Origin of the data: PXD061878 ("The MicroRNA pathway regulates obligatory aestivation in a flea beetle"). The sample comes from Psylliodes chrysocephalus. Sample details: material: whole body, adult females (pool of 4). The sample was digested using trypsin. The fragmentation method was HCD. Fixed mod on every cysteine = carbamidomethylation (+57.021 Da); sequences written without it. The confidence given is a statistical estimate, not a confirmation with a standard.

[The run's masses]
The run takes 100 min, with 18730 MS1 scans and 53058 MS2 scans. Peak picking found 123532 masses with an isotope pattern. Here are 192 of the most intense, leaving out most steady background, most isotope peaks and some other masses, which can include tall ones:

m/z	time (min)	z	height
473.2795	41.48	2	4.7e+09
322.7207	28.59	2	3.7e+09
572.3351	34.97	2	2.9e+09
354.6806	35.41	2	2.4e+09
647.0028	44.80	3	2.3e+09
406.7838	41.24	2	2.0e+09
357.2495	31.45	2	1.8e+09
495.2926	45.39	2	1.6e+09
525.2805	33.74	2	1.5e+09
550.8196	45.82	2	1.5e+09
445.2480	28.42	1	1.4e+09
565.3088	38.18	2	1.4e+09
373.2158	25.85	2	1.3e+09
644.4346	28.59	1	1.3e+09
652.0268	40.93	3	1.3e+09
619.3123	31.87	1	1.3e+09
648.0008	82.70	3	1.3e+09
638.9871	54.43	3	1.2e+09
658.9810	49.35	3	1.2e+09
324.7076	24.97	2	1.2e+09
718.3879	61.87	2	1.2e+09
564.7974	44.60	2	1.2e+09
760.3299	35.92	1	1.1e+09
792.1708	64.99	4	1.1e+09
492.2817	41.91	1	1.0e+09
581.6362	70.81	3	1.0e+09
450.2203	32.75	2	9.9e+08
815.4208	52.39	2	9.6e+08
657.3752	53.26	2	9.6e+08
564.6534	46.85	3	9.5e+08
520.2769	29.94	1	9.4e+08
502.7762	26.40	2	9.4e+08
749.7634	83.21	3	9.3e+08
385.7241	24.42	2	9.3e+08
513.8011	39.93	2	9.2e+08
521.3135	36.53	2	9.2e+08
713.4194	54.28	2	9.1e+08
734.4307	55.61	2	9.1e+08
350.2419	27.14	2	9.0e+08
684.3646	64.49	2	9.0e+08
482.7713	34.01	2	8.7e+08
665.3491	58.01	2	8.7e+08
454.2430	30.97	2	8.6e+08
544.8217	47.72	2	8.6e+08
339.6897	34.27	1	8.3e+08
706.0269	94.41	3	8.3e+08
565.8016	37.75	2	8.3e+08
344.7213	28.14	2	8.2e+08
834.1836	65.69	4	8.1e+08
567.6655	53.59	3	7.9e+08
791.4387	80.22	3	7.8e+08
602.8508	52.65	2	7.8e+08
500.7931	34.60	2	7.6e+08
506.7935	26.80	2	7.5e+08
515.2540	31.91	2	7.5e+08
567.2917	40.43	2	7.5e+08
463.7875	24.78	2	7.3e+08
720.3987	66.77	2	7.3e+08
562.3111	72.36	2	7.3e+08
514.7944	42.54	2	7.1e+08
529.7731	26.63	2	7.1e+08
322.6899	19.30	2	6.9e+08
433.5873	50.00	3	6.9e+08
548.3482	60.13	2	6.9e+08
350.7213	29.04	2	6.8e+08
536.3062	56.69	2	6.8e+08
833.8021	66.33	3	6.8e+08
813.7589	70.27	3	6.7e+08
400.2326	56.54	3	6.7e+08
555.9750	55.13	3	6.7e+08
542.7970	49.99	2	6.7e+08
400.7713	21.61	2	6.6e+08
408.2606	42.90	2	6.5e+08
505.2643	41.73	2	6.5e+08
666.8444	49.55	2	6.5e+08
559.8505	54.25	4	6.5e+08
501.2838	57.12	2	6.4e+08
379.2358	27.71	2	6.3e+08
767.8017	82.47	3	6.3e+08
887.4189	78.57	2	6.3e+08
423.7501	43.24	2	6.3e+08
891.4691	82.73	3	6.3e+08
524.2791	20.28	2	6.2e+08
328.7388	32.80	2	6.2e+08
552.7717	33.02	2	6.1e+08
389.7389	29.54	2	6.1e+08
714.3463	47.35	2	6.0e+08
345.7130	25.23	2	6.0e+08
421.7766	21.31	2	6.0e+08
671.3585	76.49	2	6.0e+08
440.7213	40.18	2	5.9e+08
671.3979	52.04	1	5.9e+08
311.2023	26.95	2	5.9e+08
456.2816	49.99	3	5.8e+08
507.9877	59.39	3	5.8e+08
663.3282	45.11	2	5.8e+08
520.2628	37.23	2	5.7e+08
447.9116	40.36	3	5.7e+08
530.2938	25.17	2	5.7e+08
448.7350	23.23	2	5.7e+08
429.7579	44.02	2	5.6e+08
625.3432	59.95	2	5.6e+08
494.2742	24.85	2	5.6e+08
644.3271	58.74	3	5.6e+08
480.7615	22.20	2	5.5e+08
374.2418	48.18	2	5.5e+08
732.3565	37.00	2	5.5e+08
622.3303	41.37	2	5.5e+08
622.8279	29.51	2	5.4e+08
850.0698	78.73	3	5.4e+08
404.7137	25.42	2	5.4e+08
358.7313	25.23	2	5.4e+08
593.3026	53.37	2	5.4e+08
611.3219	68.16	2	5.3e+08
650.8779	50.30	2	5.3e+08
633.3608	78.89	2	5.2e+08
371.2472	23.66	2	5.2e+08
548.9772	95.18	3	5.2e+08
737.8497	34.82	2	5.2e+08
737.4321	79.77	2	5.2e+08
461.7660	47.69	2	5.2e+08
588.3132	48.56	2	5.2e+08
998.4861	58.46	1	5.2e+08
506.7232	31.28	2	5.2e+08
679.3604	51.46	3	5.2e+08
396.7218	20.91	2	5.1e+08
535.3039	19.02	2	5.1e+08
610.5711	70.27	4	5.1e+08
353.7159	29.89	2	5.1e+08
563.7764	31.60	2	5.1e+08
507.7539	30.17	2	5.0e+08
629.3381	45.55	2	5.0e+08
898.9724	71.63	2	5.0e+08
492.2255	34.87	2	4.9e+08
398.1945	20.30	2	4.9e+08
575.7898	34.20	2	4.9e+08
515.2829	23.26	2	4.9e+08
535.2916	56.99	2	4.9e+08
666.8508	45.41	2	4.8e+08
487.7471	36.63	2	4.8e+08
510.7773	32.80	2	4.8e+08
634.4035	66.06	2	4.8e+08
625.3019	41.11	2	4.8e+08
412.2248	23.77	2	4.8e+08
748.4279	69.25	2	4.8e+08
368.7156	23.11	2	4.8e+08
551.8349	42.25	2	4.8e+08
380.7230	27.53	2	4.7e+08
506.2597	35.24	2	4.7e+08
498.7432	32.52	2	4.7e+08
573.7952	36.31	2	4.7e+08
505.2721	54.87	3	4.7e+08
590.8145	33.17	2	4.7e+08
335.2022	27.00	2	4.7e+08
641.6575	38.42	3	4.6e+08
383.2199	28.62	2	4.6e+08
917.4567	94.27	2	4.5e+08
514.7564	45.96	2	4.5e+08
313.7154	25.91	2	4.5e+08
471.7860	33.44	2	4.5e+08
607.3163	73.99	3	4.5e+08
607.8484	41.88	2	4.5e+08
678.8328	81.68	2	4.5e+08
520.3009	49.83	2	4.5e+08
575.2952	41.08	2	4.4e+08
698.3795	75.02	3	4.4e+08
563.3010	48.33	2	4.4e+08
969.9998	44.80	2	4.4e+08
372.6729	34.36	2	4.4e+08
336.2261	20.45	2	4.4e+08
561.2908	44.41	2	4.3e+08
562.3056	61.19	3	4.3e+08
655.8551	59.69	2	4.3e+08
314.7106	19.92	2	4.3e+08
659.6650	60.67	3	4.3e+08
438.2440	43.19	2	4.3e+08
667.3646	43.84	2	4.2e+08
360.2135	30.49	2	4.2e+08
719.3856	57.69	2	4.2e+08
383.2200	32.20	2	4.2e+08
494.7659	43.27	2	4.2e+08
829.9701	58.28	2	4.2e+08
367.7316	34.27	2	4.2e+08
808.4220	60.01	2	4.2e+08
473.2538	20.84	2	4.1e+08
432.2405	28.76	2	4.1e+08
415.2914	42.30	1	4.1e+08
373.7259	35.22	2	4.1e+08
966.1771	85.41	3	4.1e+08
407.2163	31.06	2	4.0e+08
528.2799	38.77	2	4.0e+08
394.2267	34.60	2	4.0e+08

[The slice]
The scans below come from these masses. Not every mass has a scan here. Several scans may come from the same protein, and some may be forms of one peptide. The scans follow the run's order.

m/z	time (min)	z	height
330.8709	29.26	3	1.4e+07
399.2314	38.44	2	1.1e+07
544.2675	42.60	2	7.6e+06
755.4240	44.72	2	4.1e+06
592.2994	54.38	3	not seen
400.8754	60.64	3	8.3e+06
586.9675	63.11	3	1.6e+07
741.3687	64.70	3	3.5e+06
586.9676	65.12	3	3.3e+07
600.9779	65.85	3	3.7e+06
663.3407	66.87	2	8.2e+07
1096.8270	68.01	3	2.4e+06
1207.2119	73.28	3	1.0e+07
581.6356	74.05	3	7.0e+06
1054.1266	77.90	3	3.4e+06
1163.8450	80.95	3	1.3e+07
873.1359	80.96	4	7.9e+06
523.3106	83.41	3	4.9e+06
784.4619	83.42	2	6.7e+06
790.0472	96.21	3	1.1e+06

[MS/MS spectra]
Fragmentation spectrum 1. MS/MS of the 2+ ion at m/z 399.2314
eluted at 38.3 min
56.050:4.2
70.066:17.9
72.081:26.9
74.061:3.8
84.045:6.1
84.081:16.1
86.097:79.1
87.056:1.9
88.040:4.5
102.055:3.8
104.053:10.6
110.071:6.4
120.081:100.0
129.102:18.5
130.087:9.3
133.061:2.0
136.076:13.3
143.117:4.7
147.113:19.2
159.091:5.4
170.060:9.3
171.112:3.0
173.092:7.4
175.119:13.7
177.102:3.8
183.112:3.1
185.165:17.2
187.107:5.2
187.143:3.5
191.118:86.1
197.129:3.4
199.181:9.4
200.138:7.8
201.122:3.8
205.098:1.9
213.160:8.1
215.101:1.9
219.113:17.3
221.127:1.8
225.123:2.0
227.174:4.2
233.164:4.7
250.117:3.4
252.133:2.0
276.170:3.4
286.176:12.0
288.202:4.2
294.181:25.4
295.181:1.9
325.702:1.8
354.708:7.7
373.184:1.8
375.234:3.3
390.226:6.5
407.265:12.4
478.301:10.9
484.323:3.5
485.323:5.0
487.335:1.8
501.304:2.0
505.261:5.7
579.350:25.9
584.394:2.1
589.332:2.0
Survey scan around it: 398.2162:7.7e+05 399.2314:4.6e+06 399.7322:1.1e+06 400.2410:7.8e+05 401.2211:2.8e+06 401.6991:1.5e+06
Matched peaks: 147.113 y1 | 294.181 y2 | 407.265 y3 | 478.301 y4 | 579.350 y5 | 219.113 b2 | 129.102 y1-H2O | 130.087 y1-NH3 | 276.170 y2-H2O | 354.708 y6-H2O++ | 373.184 b4-H2O | 191.118 a2 | 390.226 parent-H2O++ | 173.092 TA internal | 286.176 TAL internal | 74.061 immonium T | 84.081 immonium K-NH3 | 86.097 immonium L/I | 120.081 immonium F
Peptide: AFTALFK (99%)

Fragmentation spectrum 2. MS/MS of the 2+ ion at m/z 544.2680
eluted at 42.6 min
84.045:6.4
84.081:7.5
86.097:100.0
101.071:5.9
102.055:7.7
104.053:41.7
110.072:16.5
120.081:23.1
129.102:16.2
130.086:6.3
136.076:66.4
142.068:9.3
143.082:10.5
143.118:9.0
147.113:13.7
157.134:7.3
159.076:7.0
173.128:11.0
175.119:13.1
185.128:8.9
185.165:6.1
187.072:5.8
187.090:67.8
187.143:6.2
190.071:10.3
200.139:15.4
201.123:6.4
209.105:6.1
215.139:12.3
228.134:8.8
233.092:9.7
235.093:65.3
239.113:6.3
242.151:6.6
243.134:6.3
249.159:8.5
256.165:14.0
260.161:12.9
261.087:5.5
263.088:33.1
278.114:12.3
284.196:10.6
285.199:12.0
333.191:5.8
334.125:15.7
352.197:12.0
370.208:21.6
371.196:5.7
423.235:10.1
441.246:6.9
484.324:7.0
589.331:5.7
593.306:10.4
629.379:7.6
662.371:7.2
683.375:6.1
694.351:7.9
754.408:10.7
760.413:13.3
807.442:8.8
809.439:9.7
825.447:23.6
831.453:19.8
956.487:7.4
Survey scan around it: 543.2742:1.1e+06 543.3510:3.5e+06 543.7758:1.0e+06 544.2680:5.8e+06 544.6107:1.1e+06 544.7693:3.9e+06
Matched peaks: 370.208 y3 | 441.246 y4 | 683.375 y6 | 754.408 y7 | 825.447 y8 | 956.487 y9 | 263.088 b2 | 334.125 b3 | 215.139 y2-H2O | 352.197 y3-H2O | 423.235 y4-H2O | 807.442 y8-H2O | 235.093 a2 | 143.082 AA internal | 157.134 LA-CO internal | 185.128 LA internal | 209.105 AH internal | 239.113 HT internal | 243.134 EL internal | 84.045 immonium E-H2O | 86.097 immonium L/I | 102.055 immonium E | 104.053 immonium M | 110.072 immonium H
Peptide: MMAAELAHTL (99%)

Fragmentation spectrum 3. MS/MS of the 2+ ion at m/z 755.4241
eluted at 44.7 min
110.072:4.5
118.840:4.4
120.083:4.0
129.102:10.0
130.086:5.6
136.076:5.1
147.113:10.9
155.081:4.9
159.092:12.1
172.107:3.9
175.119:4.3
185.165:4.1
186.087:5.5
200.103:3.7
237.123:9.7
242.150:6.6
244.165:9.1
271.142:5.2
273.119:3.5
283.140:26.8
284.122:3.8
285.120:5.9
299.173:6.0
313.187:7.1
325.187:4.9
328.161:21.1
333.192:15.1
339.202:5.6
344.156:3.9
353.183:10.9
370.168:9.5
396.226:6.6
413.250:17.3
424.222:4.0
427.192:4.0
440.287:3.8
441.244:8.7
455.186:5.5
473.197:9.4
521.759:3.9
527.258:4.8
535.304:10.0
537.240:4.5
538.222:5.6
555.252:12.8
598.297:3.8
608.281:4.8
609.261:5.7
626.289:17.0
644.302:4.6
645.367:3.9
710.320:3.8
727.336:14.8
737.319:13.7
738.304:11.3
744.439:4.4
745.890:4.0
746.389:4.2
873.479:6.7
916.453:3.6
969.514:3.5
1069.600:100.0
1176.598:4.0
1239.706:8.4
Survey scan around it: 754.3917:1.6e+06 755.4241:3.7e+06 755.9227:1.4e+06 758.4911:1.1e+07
Matched peaks: 175.119 y1 | 645.367 y6 | 744.439 y7 | 873.479 y8 | 1069.600 y10 | 535.304 y10++ | 1239.706 y12 | 271.142 b3 | 328.161 b4 | 441.244 b5 | 424.222 b5-NH3 | 413.250 a5 | 299.173 QGL internal | 396.226 QGLP internal
Peptide: AAQGLPVEVQASLAR (99%)

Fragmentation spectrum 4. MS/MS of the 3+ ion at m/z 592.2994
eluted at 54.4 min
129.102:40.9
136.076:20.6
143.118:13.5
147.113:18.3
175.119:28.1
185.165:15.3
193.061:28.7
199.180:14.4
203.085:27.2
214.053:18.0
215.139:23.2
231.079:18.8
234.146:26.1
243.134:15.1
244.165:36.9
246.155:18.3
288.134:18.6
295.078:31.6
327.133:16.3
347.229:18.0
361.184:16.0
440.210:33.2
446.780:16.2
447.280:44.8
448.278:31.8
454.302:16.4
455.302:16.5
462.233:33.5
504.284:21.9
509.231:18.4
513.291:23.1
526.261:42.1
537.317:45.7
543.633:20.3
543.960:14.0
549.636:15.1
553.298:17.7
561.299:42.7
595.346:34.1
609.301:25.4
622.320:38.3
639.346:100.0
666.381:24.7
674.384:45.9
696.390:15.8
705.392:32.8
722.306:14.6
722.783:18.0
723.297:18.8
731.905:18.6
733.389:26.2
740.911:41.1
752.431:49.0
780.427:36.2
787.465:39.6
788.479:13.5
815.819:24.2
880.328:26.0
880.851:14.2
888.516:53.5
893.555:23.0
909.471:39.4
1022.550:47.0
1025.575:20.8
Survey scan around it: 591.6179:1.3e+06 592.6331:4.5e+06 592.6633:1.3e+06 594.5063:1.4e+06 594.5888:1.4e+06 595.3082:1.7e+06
Matched peaks: 175.119 y1 | 361.184 y3 | 561.299 y5 | 674.384 y6 | 787.465 y7 | 888.516 y8 | 1025.575 y9 | 513.291 y9++ | 705.392 y13++ | 740.911 y14++ | 295.078 b2 | 504.284 y9-H2O++ | 696.390 y13-H2O++ | 731.905 y14-H2O++ | 231.079 b2-CH4SO
Peptide: M(ox)M(ox)AAELAHTLLSLGER (99%)
Probably mixed in: KAPDNLILENAFTLSK, 3+, precursor 592.00. Ions: 147.113 y1 | 234.146 y2 | 347.229 y3 | 448.278 y4 | 526.261 b5 | 595.346 y5 | 639.346 b6 | 666.381 y6 | 752.431 b7 | 780.427 y7 | 909.471 y8 | 1022.550 y9

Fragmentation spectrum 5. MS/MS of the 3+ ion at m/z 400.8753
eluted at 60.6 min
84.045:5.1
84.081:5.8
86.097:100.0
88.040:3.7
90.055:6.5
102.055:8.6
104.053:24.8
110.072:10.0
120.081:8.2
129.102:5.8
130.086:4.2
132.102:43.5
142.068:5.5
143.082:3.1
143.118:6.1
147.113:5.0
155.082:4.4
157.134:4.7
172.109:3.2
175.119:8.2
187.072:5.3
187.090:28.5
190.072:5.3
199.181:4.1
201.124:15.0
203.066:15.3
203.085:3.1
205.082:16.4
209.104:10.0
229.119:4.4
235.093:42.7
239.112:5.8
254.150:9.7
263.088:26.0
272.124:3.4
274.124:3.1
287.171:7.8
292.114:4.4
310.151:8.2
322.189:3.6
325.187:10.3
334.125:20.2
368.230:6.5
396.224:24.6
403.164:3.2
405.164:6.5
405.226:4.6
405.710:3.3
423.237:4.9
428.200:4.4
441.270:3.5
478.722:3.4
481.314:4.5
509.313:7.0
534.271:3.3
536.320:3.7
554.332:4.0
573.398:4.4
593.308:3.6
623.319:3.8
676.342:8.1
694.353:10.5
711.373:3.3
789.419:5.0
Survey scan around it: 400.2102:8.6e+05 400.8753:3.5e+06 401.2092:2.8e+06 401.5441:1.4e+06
Against scan 2, this peptide measures about 113.08 Da heavier. The peaks in common include scan 2's b2 and b3. Shifted by that mass: that scan's y4 to 554.332 (y5 here).
Matched peaks: 132.102 y1 | 554.332 y5 | 263.088 b2 | 334.125 b3 | 405.164 b4 | 428.200 b8++ | 478.722 b9++ | 536.320 y5-H2O | 235.093 a2 | 143.082 AA internal | 203.085 MA internal | 209.104 AH internal | 272.124 AAE internal | 274.124 MAA internal | 310.151 AHT internal | 322.189 LAH internal | 403.164 MAAE internal | 423.237 LAHT internal | 84.045 immonium E-H2O | 86.097 immonium L/I | 102.055 immonium E | 104.053 immonium M | 110.072 immonium H
Peptide: MMAAELAHTLL (99%)

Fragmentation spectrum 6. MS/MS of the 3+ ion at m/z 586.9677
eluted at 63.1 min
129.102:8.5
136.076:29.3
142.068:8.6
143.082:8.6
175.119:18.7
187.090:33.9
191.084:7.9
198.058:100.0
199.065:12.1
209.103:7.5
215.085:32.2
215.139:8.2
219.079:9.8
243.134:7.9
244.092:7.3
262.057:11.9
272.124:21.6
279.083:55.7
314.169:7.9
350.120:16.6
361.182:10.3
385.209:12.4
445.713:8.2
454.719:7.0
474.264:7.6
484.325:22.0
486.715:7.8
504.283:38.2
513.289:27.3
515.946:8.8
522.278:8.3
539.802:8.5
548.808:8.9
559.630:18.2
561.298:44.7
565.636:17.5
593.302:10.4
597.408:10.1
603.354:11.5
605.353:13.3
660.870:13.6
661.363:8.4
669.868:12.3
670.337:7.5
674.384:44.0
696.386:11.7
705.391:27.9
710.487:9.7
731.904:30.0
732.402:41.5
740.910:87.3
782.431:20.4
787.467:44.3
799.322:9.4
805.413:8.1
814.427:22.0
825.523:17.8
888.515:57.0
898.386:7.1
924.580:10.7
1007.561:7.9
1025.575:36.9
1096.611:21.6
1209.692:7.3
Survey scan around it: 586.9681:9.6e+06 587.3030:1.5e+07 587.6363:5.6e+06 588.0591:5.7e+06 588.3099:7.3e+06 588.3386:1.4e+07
Against scan 4, the neutral mass is about 16.00 Da lighter. Shared peaks include scan 4's y5, y6, y7, y8, y9, y9++, y13++ and y14++. Shifted by that mass: scan 4's b2 to 279.083.
Matched peaks: 175.119 y1 | 361.182 y3 | 474.264 y4 | 561.298 y5 | 674.384 y6 | 787.467 y7 | 888.515 y8 | 1025.575 y9 | 513.289 y9++ | 1096.611 y10 | 548.808 y10++ | 1209.692 y11 | 605.353 y11++ | 669.868 y12++ | 705.391 y13++ | 740.910 y14++ | 814.427 y15++ | 279.083 b2 | 350.120 b3 | 486.715 b9++ | 1007.561 y9-H2O | 504.283 y9-H2O++ | 539.802 y10-H2O++ | 660.870 y12-H2O++ | 661.363 y12-NH3++ | 696.386 y13-H2O++ | 731.904 y14-H2O++ | 732.402 y14-NH3++ | 782.431 y15-CH4SO++ | 805.413 y15-H2O++ | 215.085 b2-CH4SO | 565.636 parent-CH4SO+++ | 143.082 AA internal | 191.084 M(ox)A-CO internal | 209.103 AH internal | 215.139 TL internal | 219.079 M(ox)A internal | 243.134 EL internal | 272.124 AAE internal | 314.169 AEL internal | 385.209 AAEL internal
Peptide: MM(ox)AAELAHTLLSLGER (95%)

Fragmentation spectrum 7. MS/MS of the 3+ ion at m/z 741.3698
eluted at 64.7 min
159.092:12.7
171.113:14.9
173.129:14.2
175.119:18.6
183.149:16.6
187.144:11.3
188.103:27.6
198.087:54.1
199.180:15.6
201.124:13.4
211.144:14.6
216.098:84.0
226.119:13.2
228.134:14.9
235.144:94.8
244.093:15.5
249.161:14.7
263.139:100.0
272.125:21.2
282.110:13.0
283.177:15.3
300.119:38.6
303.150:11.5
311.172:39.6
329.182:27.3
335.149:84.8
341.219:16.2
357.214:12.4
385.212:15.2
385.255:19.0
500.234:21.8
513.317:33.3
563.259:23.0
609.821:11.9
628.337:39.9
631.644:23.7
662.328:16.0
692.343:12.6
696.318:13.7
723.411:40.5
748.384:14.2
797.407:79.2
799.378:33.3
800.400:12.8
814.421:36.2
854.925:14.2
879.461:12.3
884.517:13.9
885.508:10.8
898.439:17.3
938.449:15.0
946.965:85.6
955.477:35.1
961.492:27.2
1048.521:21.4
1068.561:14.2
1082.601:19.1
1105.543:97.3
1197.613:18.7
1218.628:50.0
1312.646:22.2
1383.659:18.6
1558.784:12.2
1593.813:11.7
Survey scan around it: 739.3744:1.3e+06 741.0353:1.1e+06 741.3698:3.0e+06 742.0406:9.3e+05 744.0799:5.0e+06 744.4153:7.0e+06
Matched peaks: 175.119 y1 | 335.149 y2 | 563.259 y4 | 662.328 y5 | 799.378 y6 | 898.439 y7 | 955.477 y8 | 1068.561 y9 | 1197.613 y10 | 1312.646 y11 | 1383.659 y12 | 692.343 y12++ | 1593.813 y14 | 797.407 y14++ | 854.925 y15++ | 946.965 y17++ | 631.644 y17+++ | 216.098 b2 | 329.182 b3 | 938.449 y8-NH3 | 198.087 b2-H2O | 311.172 b3-H2O | 188.103 a2 | 171.113 LG internal | 183.149 LP-CO internal | 211.144 LP internal | 282.110 PSD-H2O internal | 300.119 PSD internal
Peptide: NTLPSDPLADELGVHVLDCR as its M+1 isotope (99%)

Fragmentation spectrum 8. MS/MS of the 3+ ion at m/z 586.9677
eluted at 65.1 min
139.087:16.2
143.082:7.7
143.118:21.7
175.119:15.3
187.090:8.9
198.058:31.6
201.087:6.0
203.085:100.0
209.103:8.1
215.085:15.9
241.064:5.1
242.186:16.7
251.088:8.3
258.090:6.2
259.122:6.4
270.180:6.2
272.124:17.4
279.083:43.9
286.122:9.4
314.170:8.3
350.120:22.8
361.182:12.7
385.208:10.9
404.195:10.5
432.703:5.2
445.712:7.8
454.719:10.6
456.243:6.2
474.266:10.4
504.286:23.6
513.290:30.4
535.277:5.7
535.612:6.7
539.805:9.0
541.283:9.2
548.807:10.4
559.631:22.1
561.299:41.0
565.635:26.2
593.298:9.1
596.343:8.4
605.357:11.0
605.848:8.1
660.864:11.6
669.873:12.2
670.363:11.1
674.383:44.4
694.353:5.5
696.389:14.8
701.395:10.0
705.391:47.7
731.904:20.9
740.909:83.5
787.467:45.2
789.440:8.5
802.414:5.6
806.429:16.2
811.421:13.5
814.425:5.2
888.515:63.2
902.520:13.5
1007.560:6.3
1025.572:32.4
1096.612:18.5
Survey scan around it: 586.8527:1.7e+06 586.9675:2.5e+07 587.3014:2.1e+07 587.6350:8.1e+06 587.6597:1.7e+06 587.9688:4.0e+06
The same precursor as scan 6, but 2 min later. A modification may sit on another residue here, which would move the fragments between the two sites. The peaks in common include that scan's y9, y9++, y10, y10++, y11++, y12++, y13++ and y14++.
Matched peaks: 175.119 y1 | 361.182 y3 | 474.266 y4 | 561.299 y5 | 674.383 y6 | 787.467 y7 | 888.515 y8 | 1025.572 y9 | 513.290 y9++ | 1096.612 y10 | 548.807 y10++ | 605.357 y11++ | 669.873 y12++ | 705.391 y13++ | 740.909 y14++ | 806.429 y15++ | 279.083 b2 | 350.120 b3 | 1007.560 y9-H2O | 504.286 y9-H2O++ | 539.805 y10-H2O++ | 596.343 y11-H2O++ | 660.864 y12-H2O++ | 696.389 y13-H2O++ | 731.904 y14-H2O++ | 215.085 b2-CH4SO | 286.122 b3-CH4SO | 251.088 a2 | 565.635 parent-CH4SO+++ | 143.082 AA internal | 201.087 AE internal | 203.085 MA internal | 209.103 AH internal | 272.124 AAE internal | 314.170 AEL internal | 385.208 AAEL internal
Peptide: M(ox)MAAELAHTLLSLGER (60%); or MM(ox)AAELAHTLLSLGER (35%)
Positional isomers that this scan does not fully resolve.

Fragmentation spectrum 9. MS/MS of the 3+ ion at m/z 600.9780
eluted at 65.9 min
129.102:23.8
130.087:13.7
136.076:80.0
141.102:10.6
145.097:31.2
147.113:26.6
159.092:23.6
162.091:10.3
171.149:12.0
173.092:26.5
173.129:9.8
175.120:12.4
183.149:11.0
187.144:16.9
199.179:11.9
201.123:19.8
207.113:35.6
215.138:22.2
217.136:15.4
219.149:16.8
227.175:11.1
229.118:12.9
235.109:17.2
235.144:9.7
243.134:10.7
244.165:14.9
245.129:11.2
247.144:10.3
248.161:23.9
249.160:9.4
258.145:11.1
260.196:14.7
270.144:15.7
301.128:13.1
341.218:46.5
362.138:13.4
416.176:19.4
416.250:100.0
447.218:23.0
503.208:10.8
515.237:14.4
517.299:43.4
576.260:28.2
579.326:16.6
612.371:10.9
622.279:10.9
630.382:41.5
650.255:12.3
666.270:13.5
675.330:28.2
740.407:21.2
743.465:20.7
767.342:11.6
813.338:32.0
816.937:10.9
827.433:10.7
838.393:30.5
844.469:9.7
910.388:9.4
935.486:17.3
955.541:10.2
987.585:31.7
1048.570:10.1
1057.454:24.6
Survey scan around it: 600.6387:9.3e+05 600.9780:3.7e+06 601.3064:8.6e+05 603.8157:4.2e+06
Matched peaks: 147.113 y1 | 248.161 y2 | 416.250 y4 | 517.299 y5 | 630.382 y6 | 743.465 y7 | 987.585 y9 | 235.109 b2 | 813.338 b6 | 910.388 b7 | 1057.454 b8 | 129.102 y1-H2O | 130.087 y1-NH3 | 612.371 y6-H2O | 207.113 a2 | 270.144 TPA internal | 416.176 FMH internal | 503.208 SFMH internal | 136.076 immonium Y
Peptide: FSFMHYPFILTPATK as its M+1 isotope (99%)

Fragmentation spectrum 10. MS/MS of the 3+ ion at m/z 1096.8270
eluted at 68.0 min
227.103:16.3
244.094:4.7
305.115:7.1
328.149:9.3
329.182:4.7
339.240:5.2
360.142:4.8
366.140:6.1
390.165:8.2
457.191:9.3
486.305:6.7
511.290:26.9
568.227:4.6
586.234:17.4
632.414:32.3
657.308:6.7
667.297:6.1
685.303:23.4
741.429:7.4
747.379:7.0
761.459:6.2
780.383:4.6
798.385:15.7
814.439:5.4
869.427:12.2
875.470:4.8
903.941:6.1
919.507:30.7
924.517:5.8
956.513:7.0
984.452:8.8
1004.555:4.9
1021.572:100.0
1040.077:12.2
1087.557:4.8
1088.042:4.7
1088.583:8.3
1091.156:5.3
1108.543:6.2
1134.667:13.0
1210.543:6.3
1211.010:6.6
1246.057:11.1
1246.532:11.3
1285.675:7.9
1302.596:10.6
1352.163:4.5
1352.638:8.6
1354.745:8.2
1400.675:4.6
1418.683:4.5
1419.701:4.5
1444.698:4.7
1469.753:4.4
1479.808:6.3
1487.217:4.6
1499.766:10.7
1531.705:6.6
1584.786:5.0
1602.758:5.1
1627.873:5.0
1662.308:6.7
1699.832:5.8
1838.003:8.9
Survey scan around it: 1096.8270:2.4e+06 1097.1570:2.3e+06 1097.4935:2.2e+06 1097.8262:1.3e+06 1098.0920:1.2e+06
Matched peaks: 632.414 y5 | 761.459 y6 | 924.517 y7 | 1021.572 y8 | 511.290 y8++ | 1134.667 y9 | 1354.745 y11 | 1469.753 y12 | 1584.786 y13 | 1699.832 y14 | 1210.543 y20++ | 1246.057 y21++ | 1302.596 y22++ | 1531.705 y26++ | 227.103 b2 | 328.149 b3 | 457.191 b4 | 586.234 b5 | 685.303 b6 | 798.385 b7 | 869.427 b8 | 984.452 b9 | 1004.555 y8-NH3 | 568.227 b5-H2O | 667.297 b6-H2O | 780.383 b7-H2O | 657.308 a6 | 1091.156 parent-NH3+++ | 360.142 ETE internal | 390.165 PYE internal | 486.305 PFLK internal
Peptide: PETEEVLADCMGQEDDDGYIPYEPFLKK (99%)

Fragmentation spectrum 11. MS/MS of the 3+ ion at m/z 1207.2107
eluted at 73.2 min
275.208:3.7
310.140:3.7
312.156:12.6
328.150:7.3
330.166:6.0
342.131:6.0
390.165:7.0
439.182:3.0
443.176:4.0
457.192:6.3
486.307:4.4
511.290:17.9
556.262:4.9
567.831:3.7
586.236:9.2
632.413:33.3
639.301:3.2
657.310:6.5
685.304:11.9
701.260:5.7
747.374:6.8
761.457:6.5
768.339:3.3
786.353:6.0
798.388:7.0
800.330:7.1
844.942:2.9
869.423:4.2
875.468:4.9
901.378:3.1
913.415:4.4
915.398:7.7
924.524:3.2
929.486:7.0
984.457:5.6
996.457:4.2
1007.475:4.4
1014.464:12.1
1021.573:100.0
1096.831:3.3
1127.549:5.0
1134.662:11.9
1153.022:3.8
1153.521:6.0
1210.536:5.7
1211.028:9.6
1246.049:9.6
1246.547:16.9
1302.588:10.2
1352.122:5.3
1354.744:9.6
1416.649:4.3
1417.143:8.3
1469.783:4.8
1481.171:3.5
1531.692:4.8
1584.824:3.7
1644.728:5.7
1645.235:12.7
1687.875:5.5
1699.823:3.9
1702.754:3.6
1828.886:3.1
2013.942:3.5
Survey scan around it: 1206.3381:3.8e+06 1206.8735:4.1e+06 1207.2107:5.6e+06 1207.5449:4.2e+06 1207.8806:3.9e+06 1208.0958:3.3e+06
Matched peaks: 275.208 y2 | 632.413 y5 | 761.457 y6 | 924.524 y7 | 1021.573 y8 | 511.290 y8++ | 1134.662 y9 | 567.831 y9++ | 1354.744 y11 | 1469.783 y12 | 1699.823 y14 | 1828.886 y15 | 2013.942 y17 | 1007.475 y17++ | 1153.022 y19++ | 1210.536 y20++ | 1246.049 y21++ | 1302.588 y22++ | 1352.122 y23++ | 1416.649 y24++ | 1481.171 y25++ | 1531.692 y26++ | 1644.728 y28++ | 1096.831 y28+++ | 330.166 b3 | 556.262 b5 | 657.310 b6 | 786.353 b7 | 915.398 b8 | 1014.464 b9 | 1127.549 b10 | 312.156 b3-H2O | 639.301 b6-H2O | 768.339 b7-H2O | 996.457 b9-H2O | 310.140 PET-H2O internal | 328.150 PET internal | 342.131 DPE internal | 390.165 PYE internal | 443.176 TDPE internal | 457.192 PETE internal | 486.307 PFLK internal | 586.236 PETEE internal | 685.304 PETEEV internal | 747.374 PYEPFL internal | 1153.521 y19++ isotope | 1211.028 y20++ isotope | 1246.547 y21++ isotope | 1417.143 y24++ isotope | 1645.235 y28++ isotope
Peptide: LTDPETEEVLADCMGQEDDDGYIPYEPFLKK as its M+2 isotope (99%)

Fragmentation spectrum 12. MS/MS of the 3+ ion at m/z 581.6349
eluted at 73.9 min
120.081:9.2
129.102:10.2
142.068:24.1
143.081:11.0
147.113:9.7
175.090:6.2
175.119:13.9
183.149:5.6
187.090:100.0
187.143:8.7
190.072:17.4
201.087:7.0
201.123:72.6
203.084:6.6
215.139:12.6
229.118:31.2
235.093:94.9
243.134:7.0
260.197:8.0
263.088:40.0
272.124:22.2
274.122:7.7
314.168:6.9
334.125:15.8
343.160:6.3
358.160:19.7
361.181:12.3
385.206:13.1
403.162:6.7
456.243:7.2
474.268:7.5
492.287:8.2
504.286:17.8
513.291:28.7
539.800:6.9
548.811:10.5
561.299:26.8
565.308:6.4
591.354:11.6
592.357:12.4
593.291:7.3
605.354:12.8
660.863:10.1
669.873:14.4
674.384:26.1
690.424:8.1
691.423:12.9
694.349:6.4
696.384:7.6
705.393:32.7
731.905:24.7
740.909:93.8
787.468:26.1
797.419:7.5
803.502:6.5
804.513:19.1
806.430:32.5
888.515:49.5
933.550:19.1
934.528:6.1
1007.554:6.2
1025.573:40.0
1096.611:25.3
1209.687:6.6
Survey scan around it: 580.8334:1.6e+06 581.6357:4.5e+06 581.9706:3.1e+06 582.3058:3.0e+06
Relative to scan 6, this peptide measures about 16.00 Da lighter. Recurring here: that scan's y9++, y10, y10++, y11, y11++, y12++, y13++ and y14++. Moved by the same mass, divided by the ion's charge: that scan's b2 to 263.088, b3 to 334.125, y15++ to 806.430.
Matched peaks: 175.119 y1 | 361.181 y3 | 474.268 y4 | 561.299 y5 | 674.384 y6 | 787.468 y7 | 888.515 y8 | 1025.573 y9 | 513.291 y9++ | 1096.611 y10 | 548.811 y10++ | 1209.687 y11 | 605.354 y11++ | 669.873 y12++ | 705.393 y13++ | 740.909 y14++ | 806.430 y15++ | 263.088 b2 | 334.125 b3 | 1007.554 y9-H2O | 504.286 y9-H2O++ | 539.800 y10-H2O++ | 660.863 y12-H2O++ | 696.384 y13-H2O++ | 731.905 y14-H2O++ | 797.419 y15-H2O++ | 235.093 a2 | 143.081 AA internal | 175.090 MA-CO internal | 187.143 TL-CO internal | 201.087 AE internal | 201.123 LS internal | 203.084 MA internal | 215.139 TL internal | 243.134 EL internal | 272.124 AAE internal | 274.122 MAA internal | 314.168 AEL internal | 385.206 AAEL internal | 403.162 MAAE internal
Peptide: MMAAELAHTLLSLGER (99%)

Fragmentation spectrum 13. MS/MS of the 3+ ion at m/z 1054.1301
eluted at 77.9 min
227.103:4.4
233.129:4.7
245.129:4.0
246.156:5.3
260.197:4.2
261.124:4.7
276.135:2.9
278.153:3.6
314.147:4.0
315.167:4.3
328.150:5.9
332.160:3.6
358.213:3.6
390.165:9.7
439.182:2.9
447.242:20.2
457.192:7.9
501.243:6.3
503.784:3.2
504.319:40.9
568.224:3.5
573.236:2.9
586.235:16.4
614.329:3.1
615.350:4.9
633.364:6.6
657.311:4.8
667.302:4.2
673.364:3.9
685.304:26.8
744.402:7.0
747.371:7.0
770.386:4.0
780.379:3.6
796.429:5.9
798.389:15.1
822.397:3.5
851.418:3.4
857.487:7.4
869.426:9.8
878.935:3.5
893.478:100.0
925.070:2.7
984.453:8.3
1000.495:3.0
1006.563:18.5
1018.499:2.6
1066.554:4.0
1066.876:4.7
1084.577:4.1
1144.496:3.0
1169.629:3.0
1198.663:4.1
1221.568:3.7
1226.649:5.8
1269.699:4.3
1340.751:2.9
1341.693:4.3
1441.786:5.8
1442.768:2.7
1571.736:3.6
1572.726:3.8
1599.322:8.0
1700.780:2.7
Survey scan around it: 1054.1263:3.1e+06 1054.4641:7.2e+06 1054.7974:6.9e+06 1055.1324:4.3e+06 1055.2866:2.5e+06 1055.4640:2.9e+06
Relative to scan 10, this peptide measures about 128.09 Da lighter. Recurring here: that scan's b2, b3, b4, b5, b6, b7, b8 and b9. Shifted by that mass, divided by the ion's charge: scan 10's y5 to 504.319 (y4 here), y6 to 633.364 (y5 here), y7 to 796.429 (y6 here), y8 to 893.478 (y7 here), y8++ to 447.242 (y7++ here).
Matched peaks: 260.197 y2 | 504.319 y4 | 633.364 y5 | 796.429 y6 | 893.478 y7 | 447.242 y7++ | 1006.563 y8 | 503.784 y8++ | 1169.629 y9 | 1226.649 y10 | 1571.736 y13 | 1700.780 y14 | 227.103 b2 | 328.150 b3 | 457.192 b4 | 586.235 b5 | 685.304 b6 | 798.389 b7 | 869.426 b8 | 984.453 b9 | 615.350 y5-H2O | 439.182 b4-H2O | 568.224 b5-H2O | 780.379 b7-H2O | 851.418 b8-H2O | 657.311 a6 | 233.129 PY-CO internal | 245.129 PF internal | 261.124 PY internal | 358.213 PFL internal | 390.165 PYE internal | 747.371 PYEPFL internal | 1572.726 y13 isotope
Peptide: PETEEVLADCMGQEDDDGYIPYEPFLK (99%)

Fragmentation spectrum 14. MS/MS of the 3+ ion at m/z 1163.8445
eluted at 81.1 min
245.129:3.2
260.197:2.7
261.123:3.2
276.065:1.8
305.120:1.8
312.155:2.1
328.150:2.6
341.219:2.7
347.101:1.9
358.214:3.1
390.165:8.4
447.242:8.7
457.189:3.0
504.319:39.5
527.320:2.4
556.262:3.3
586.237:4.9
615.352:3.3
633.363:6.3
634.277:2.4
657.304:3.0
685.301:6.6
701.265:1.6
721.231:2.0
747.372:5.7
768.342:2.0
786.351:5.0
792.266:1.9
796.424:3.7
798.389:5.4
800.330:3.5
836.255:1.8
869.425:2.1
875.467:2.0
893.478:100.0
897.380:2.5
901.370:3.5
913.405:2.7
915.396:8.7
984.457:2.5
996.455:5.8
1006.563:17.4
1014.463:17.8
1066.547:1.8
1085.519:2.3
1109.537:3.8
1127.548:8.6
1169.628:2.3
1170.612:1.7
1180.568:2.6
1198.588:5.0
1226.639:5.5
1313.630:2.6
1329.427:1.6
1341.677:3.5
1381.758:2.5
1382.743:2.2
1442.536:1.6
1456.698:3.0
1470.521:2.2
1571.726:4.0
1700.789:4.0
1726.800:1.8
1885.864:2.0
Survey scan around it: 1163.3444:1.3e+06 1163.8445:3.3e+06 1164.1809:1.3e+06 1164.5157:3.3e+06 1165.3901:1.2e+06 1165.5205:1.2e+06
Compared with scan 13, the neutral mass is about 329.14 Da heavier. Recurring here: scan 13's y6, y7, y7++, y8, y9, y10, y13 and y14. Moved by the same mass: that scan's b3 to 657.304 (b6 here), b4 to 786.351 (b7 here), b5 to 915.396 (b8 here), b6 to 1014.463 (b9 here), b7 to 1127.548 (b10 here).
Matched peaks: 260.197 y2 | 504.319 y4 | 633.363 y5 | 796.424 y6 | 893.478 y7 | 447.242 y7++ | 1006.563 y8 | 1169.628 y9 | 1226.639 y10 | 1341.677 y11 | 1456.698 y12 | 1571.726 y13 | 1700.789 y14 | 1885.864 y16 | 556.262 b5 | 657.304 b6 | 786.351 b7 | 915.396 b8 | 1014.463 b9 | 1127.548 b10 | 1198.588 b11 | 615.352 y5-H2O | 875.467 y7-H2O | 312.155 b3-H2O | 768.342 b7-H2O | 897.380 b8-H2O | 996.455 b9-H2O | 1109.537 b10-H2O | 1180.568 b11-H2O | 245.129 PF internal | 261.123 PY internal | 276.065 DC internal | 328.150 PET internal | 347.101 ADC internal | 358.214 PFL internal | 390.165 PYE internal | 586.237 PETEE internal | 685.301 PETEEV internal | 747.372 PYEPFL internal
Peptide: LTDPETEEVLADCMGQEDDDGYIPYEPFLK (99%)

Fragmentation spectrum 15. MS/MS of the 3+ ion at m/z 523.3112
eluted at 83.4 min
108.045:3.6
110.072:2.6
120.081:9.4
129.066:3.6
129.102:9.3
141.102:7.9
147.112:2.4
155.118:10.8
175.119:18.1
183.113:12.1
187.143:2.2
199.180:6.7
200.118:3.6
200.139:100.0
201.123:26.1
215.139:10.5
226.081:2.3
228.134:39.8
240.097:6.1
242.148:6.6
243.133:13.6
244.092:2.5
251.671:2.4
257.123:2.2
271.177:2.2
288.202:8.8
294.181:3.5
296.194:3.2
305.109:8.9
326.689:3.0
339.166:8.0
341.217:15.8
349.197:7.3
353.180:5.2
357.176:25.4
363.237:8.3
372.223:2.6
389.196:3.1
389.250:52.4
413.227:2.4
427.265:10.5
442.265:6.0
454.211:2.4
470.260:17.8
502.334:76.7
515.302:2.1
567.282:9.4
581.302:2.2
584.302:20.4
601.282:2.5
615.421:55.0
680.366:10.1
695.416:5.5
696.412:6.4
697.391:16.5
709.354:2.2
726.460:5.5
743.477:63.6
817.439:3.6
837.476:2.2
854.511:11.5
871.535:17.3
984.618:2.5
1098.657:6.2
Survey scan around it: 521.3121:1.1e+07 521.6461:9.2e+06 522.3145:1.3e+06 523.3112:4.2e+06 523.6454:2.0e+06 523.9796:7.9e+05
Matched peaks: 175.119 y1 | 288.202 y2 | 389.250 y3 | 502.334 y4 | 251.671 y4++ | 615.421 y5 | 743.477 y6 | 871.535 y7 | 984.618 y8 | 1098.657 y9 | 228.134 b2 | 341.217 b3 | 470.260 b4 | 584.302 b5 | 697.391 b6 | 271.177 y2-NH3 | 372.223 y3-NH3 | 363.237 y6-H2O++ | 854.511 y7-NH3 | 427.265 y7-H2O++ | 567.282 b5-NH3 | 680.366 b6-NH3 | 200.139 a2 | 442.265 a4 | 187.143 IT-CO internal | 215.139 IT internal | 226.081 EN-H2O internal | 242.148 LQ internal | 243.133 LE internal | 244.092 EN internal | 257.123 QQ internal | 339.166 LEN-H2O internal | 357.176 LEN internal
Peptide: NILENLQQLITLR (99%)

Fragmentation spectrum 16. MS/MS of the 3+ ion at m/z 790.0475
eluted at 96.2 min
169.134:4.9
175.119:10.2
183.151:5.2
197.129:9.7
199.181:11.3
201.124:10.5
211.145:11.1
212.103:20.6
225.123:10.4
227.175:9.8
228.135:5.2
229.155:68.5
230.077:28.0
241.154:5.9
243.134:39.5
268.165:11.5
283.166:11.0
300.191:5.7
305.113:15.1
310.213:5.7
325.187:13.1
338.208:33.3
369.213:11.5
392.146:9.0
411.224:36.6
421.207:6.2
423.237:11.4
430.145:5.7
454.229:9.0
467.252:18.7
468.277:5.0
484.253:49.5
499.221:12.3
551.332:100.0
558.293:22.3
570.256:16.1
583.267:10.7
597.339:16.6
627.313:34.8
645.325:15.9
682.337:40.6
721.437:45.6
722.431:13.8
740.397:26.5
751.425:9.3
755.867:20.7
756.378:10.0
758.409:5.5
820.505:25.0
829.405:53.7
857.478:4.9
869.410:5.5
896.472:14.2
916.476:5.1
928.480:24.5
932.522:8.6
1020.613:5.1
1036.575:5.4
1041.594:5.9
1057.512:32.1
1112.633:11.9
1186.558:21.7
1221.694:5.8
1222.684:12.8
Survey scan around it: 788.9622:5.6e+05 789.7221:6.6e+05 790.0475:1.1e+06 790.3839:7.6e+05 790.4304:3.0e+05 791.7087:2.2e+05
Matched peaks: 175.119 y1 | 423.237 y3 | 682.337 y5 | 829.405 y6 | 928.480 y7 | 1057.512 y8 | 1186.558 y9 | 755.867 y12++ | 225.123 b2 | 338.208 b3 | 467.252 b4 | 869.410 y14-NH3++ | 197.129 a2 | 310.213 a3 | 325.187 PNL internal | 392.146 EFD internal | 454.229 EPNL internal
Peptide: (pyro)-QLLEFDEPNLEEVFMQTFR (99%)

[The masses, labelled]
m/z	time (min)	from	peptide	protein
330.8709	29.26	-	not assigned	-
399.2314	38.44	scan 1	AFTALFK	Ubiquitin-protein ligase E3A (A0A9P0GKC3)
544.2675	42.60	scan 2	MMAAELAHTL	Myosin light chain alkali (A0A9P0GK47)
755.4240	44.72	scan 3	AAQGLPVEVQASLAR	Ubiquitin-protein ligase E3A (A0A9P0GKC3)
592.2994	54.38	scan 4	M(ox)M(ox)AAELAHTLLSLGER	Myosin light chain alkali (A0A9P0GK47)
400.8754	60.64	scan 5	MMAAELAHTLL	Myosin light chain alkali (A0A9P0GK47)
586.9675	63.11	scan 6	MM(ox)AAELAHTLLSLGER	Myosin light chain alkali (A0A9P0GK47)
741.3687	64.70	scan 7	NTLPSDPLADELGVHVLDCR as its M+1 isotope	Ubiquitin-protein ligase E3A (A0A9P0GKC3)
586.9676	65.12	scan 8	M(ox)MAAELAHTLLSLGER (site uncertain)	Myosin light chain alkali (A0A9P0GK47)
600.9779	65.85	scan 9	FSFMHYPFILTPATK as its M+1 isotope	Ubiquitin-protein ligase E3A (A0A9P0GKC3)
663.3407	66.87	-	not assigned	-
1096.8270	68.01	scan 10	PETEEVLADCMGQEDDDGYIPYEPFLKK	Myosin light chain alkali (A0A9P0GK47)
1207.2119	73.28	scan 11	LTDPETEEVLADCMGQEDDDGYIPYEPFLKK as its M+2 isotope	Myosin light chain alkali (A0A9P0GK47)
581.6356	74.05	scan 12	MMAAELAHTLLSLGER	Myosin light chain alkali (A0A9P0GK47)
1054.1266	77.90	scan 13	PETEEVLADCMGQEDDDGYIPYEPFLK	Myosin light chain alkali (A0A9P0GK47)
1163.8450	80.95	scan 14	LTDPETEEVLADCMGQEDDDGYIPYEPFLK	Myosin light chain alkali (A0A9P0GK47)
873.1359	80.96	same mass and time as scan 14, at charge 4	LTDPETEEVLADCMGQEDDDGYIPYEPFLK	Myosin light chain alkali (A0A9P0GK47)
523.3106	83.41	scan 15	NILENLQQLITLR	Ubiquitin-protein ligase E3A (A0A9P0GKC3)
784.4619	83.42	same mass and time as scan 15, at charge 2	NILENLQQLITLR	Ubiquitin-protein ligase E3A (A0A9P0GKC3)
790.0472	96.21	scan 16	(pyro)-QLLEFDEPNLEEVFMQTFR	Ubiquitin-protein ligase E3A (A0A9P0GKC3)

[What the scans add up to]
- Scans 1, 3, 7, 9, 15 and 16: 6 peptides of Ubiquitin-protein ligase E3A (PSYICH_LOCUS14270, A0A9P0GKC3). These scans cover residues 256-262, 328-342, 354-366, 426-445, 479-493 and 667-685 of its 879 residues.
- Scans 2, 4, 5, 6, 8, 10, 11, 12, 13 and 14: 7 peptides of Myosin light chain alkali (PSYICH_LOCUS12988, A0A9P0GK47). These scans cover residues 101-147 of its 150 residues.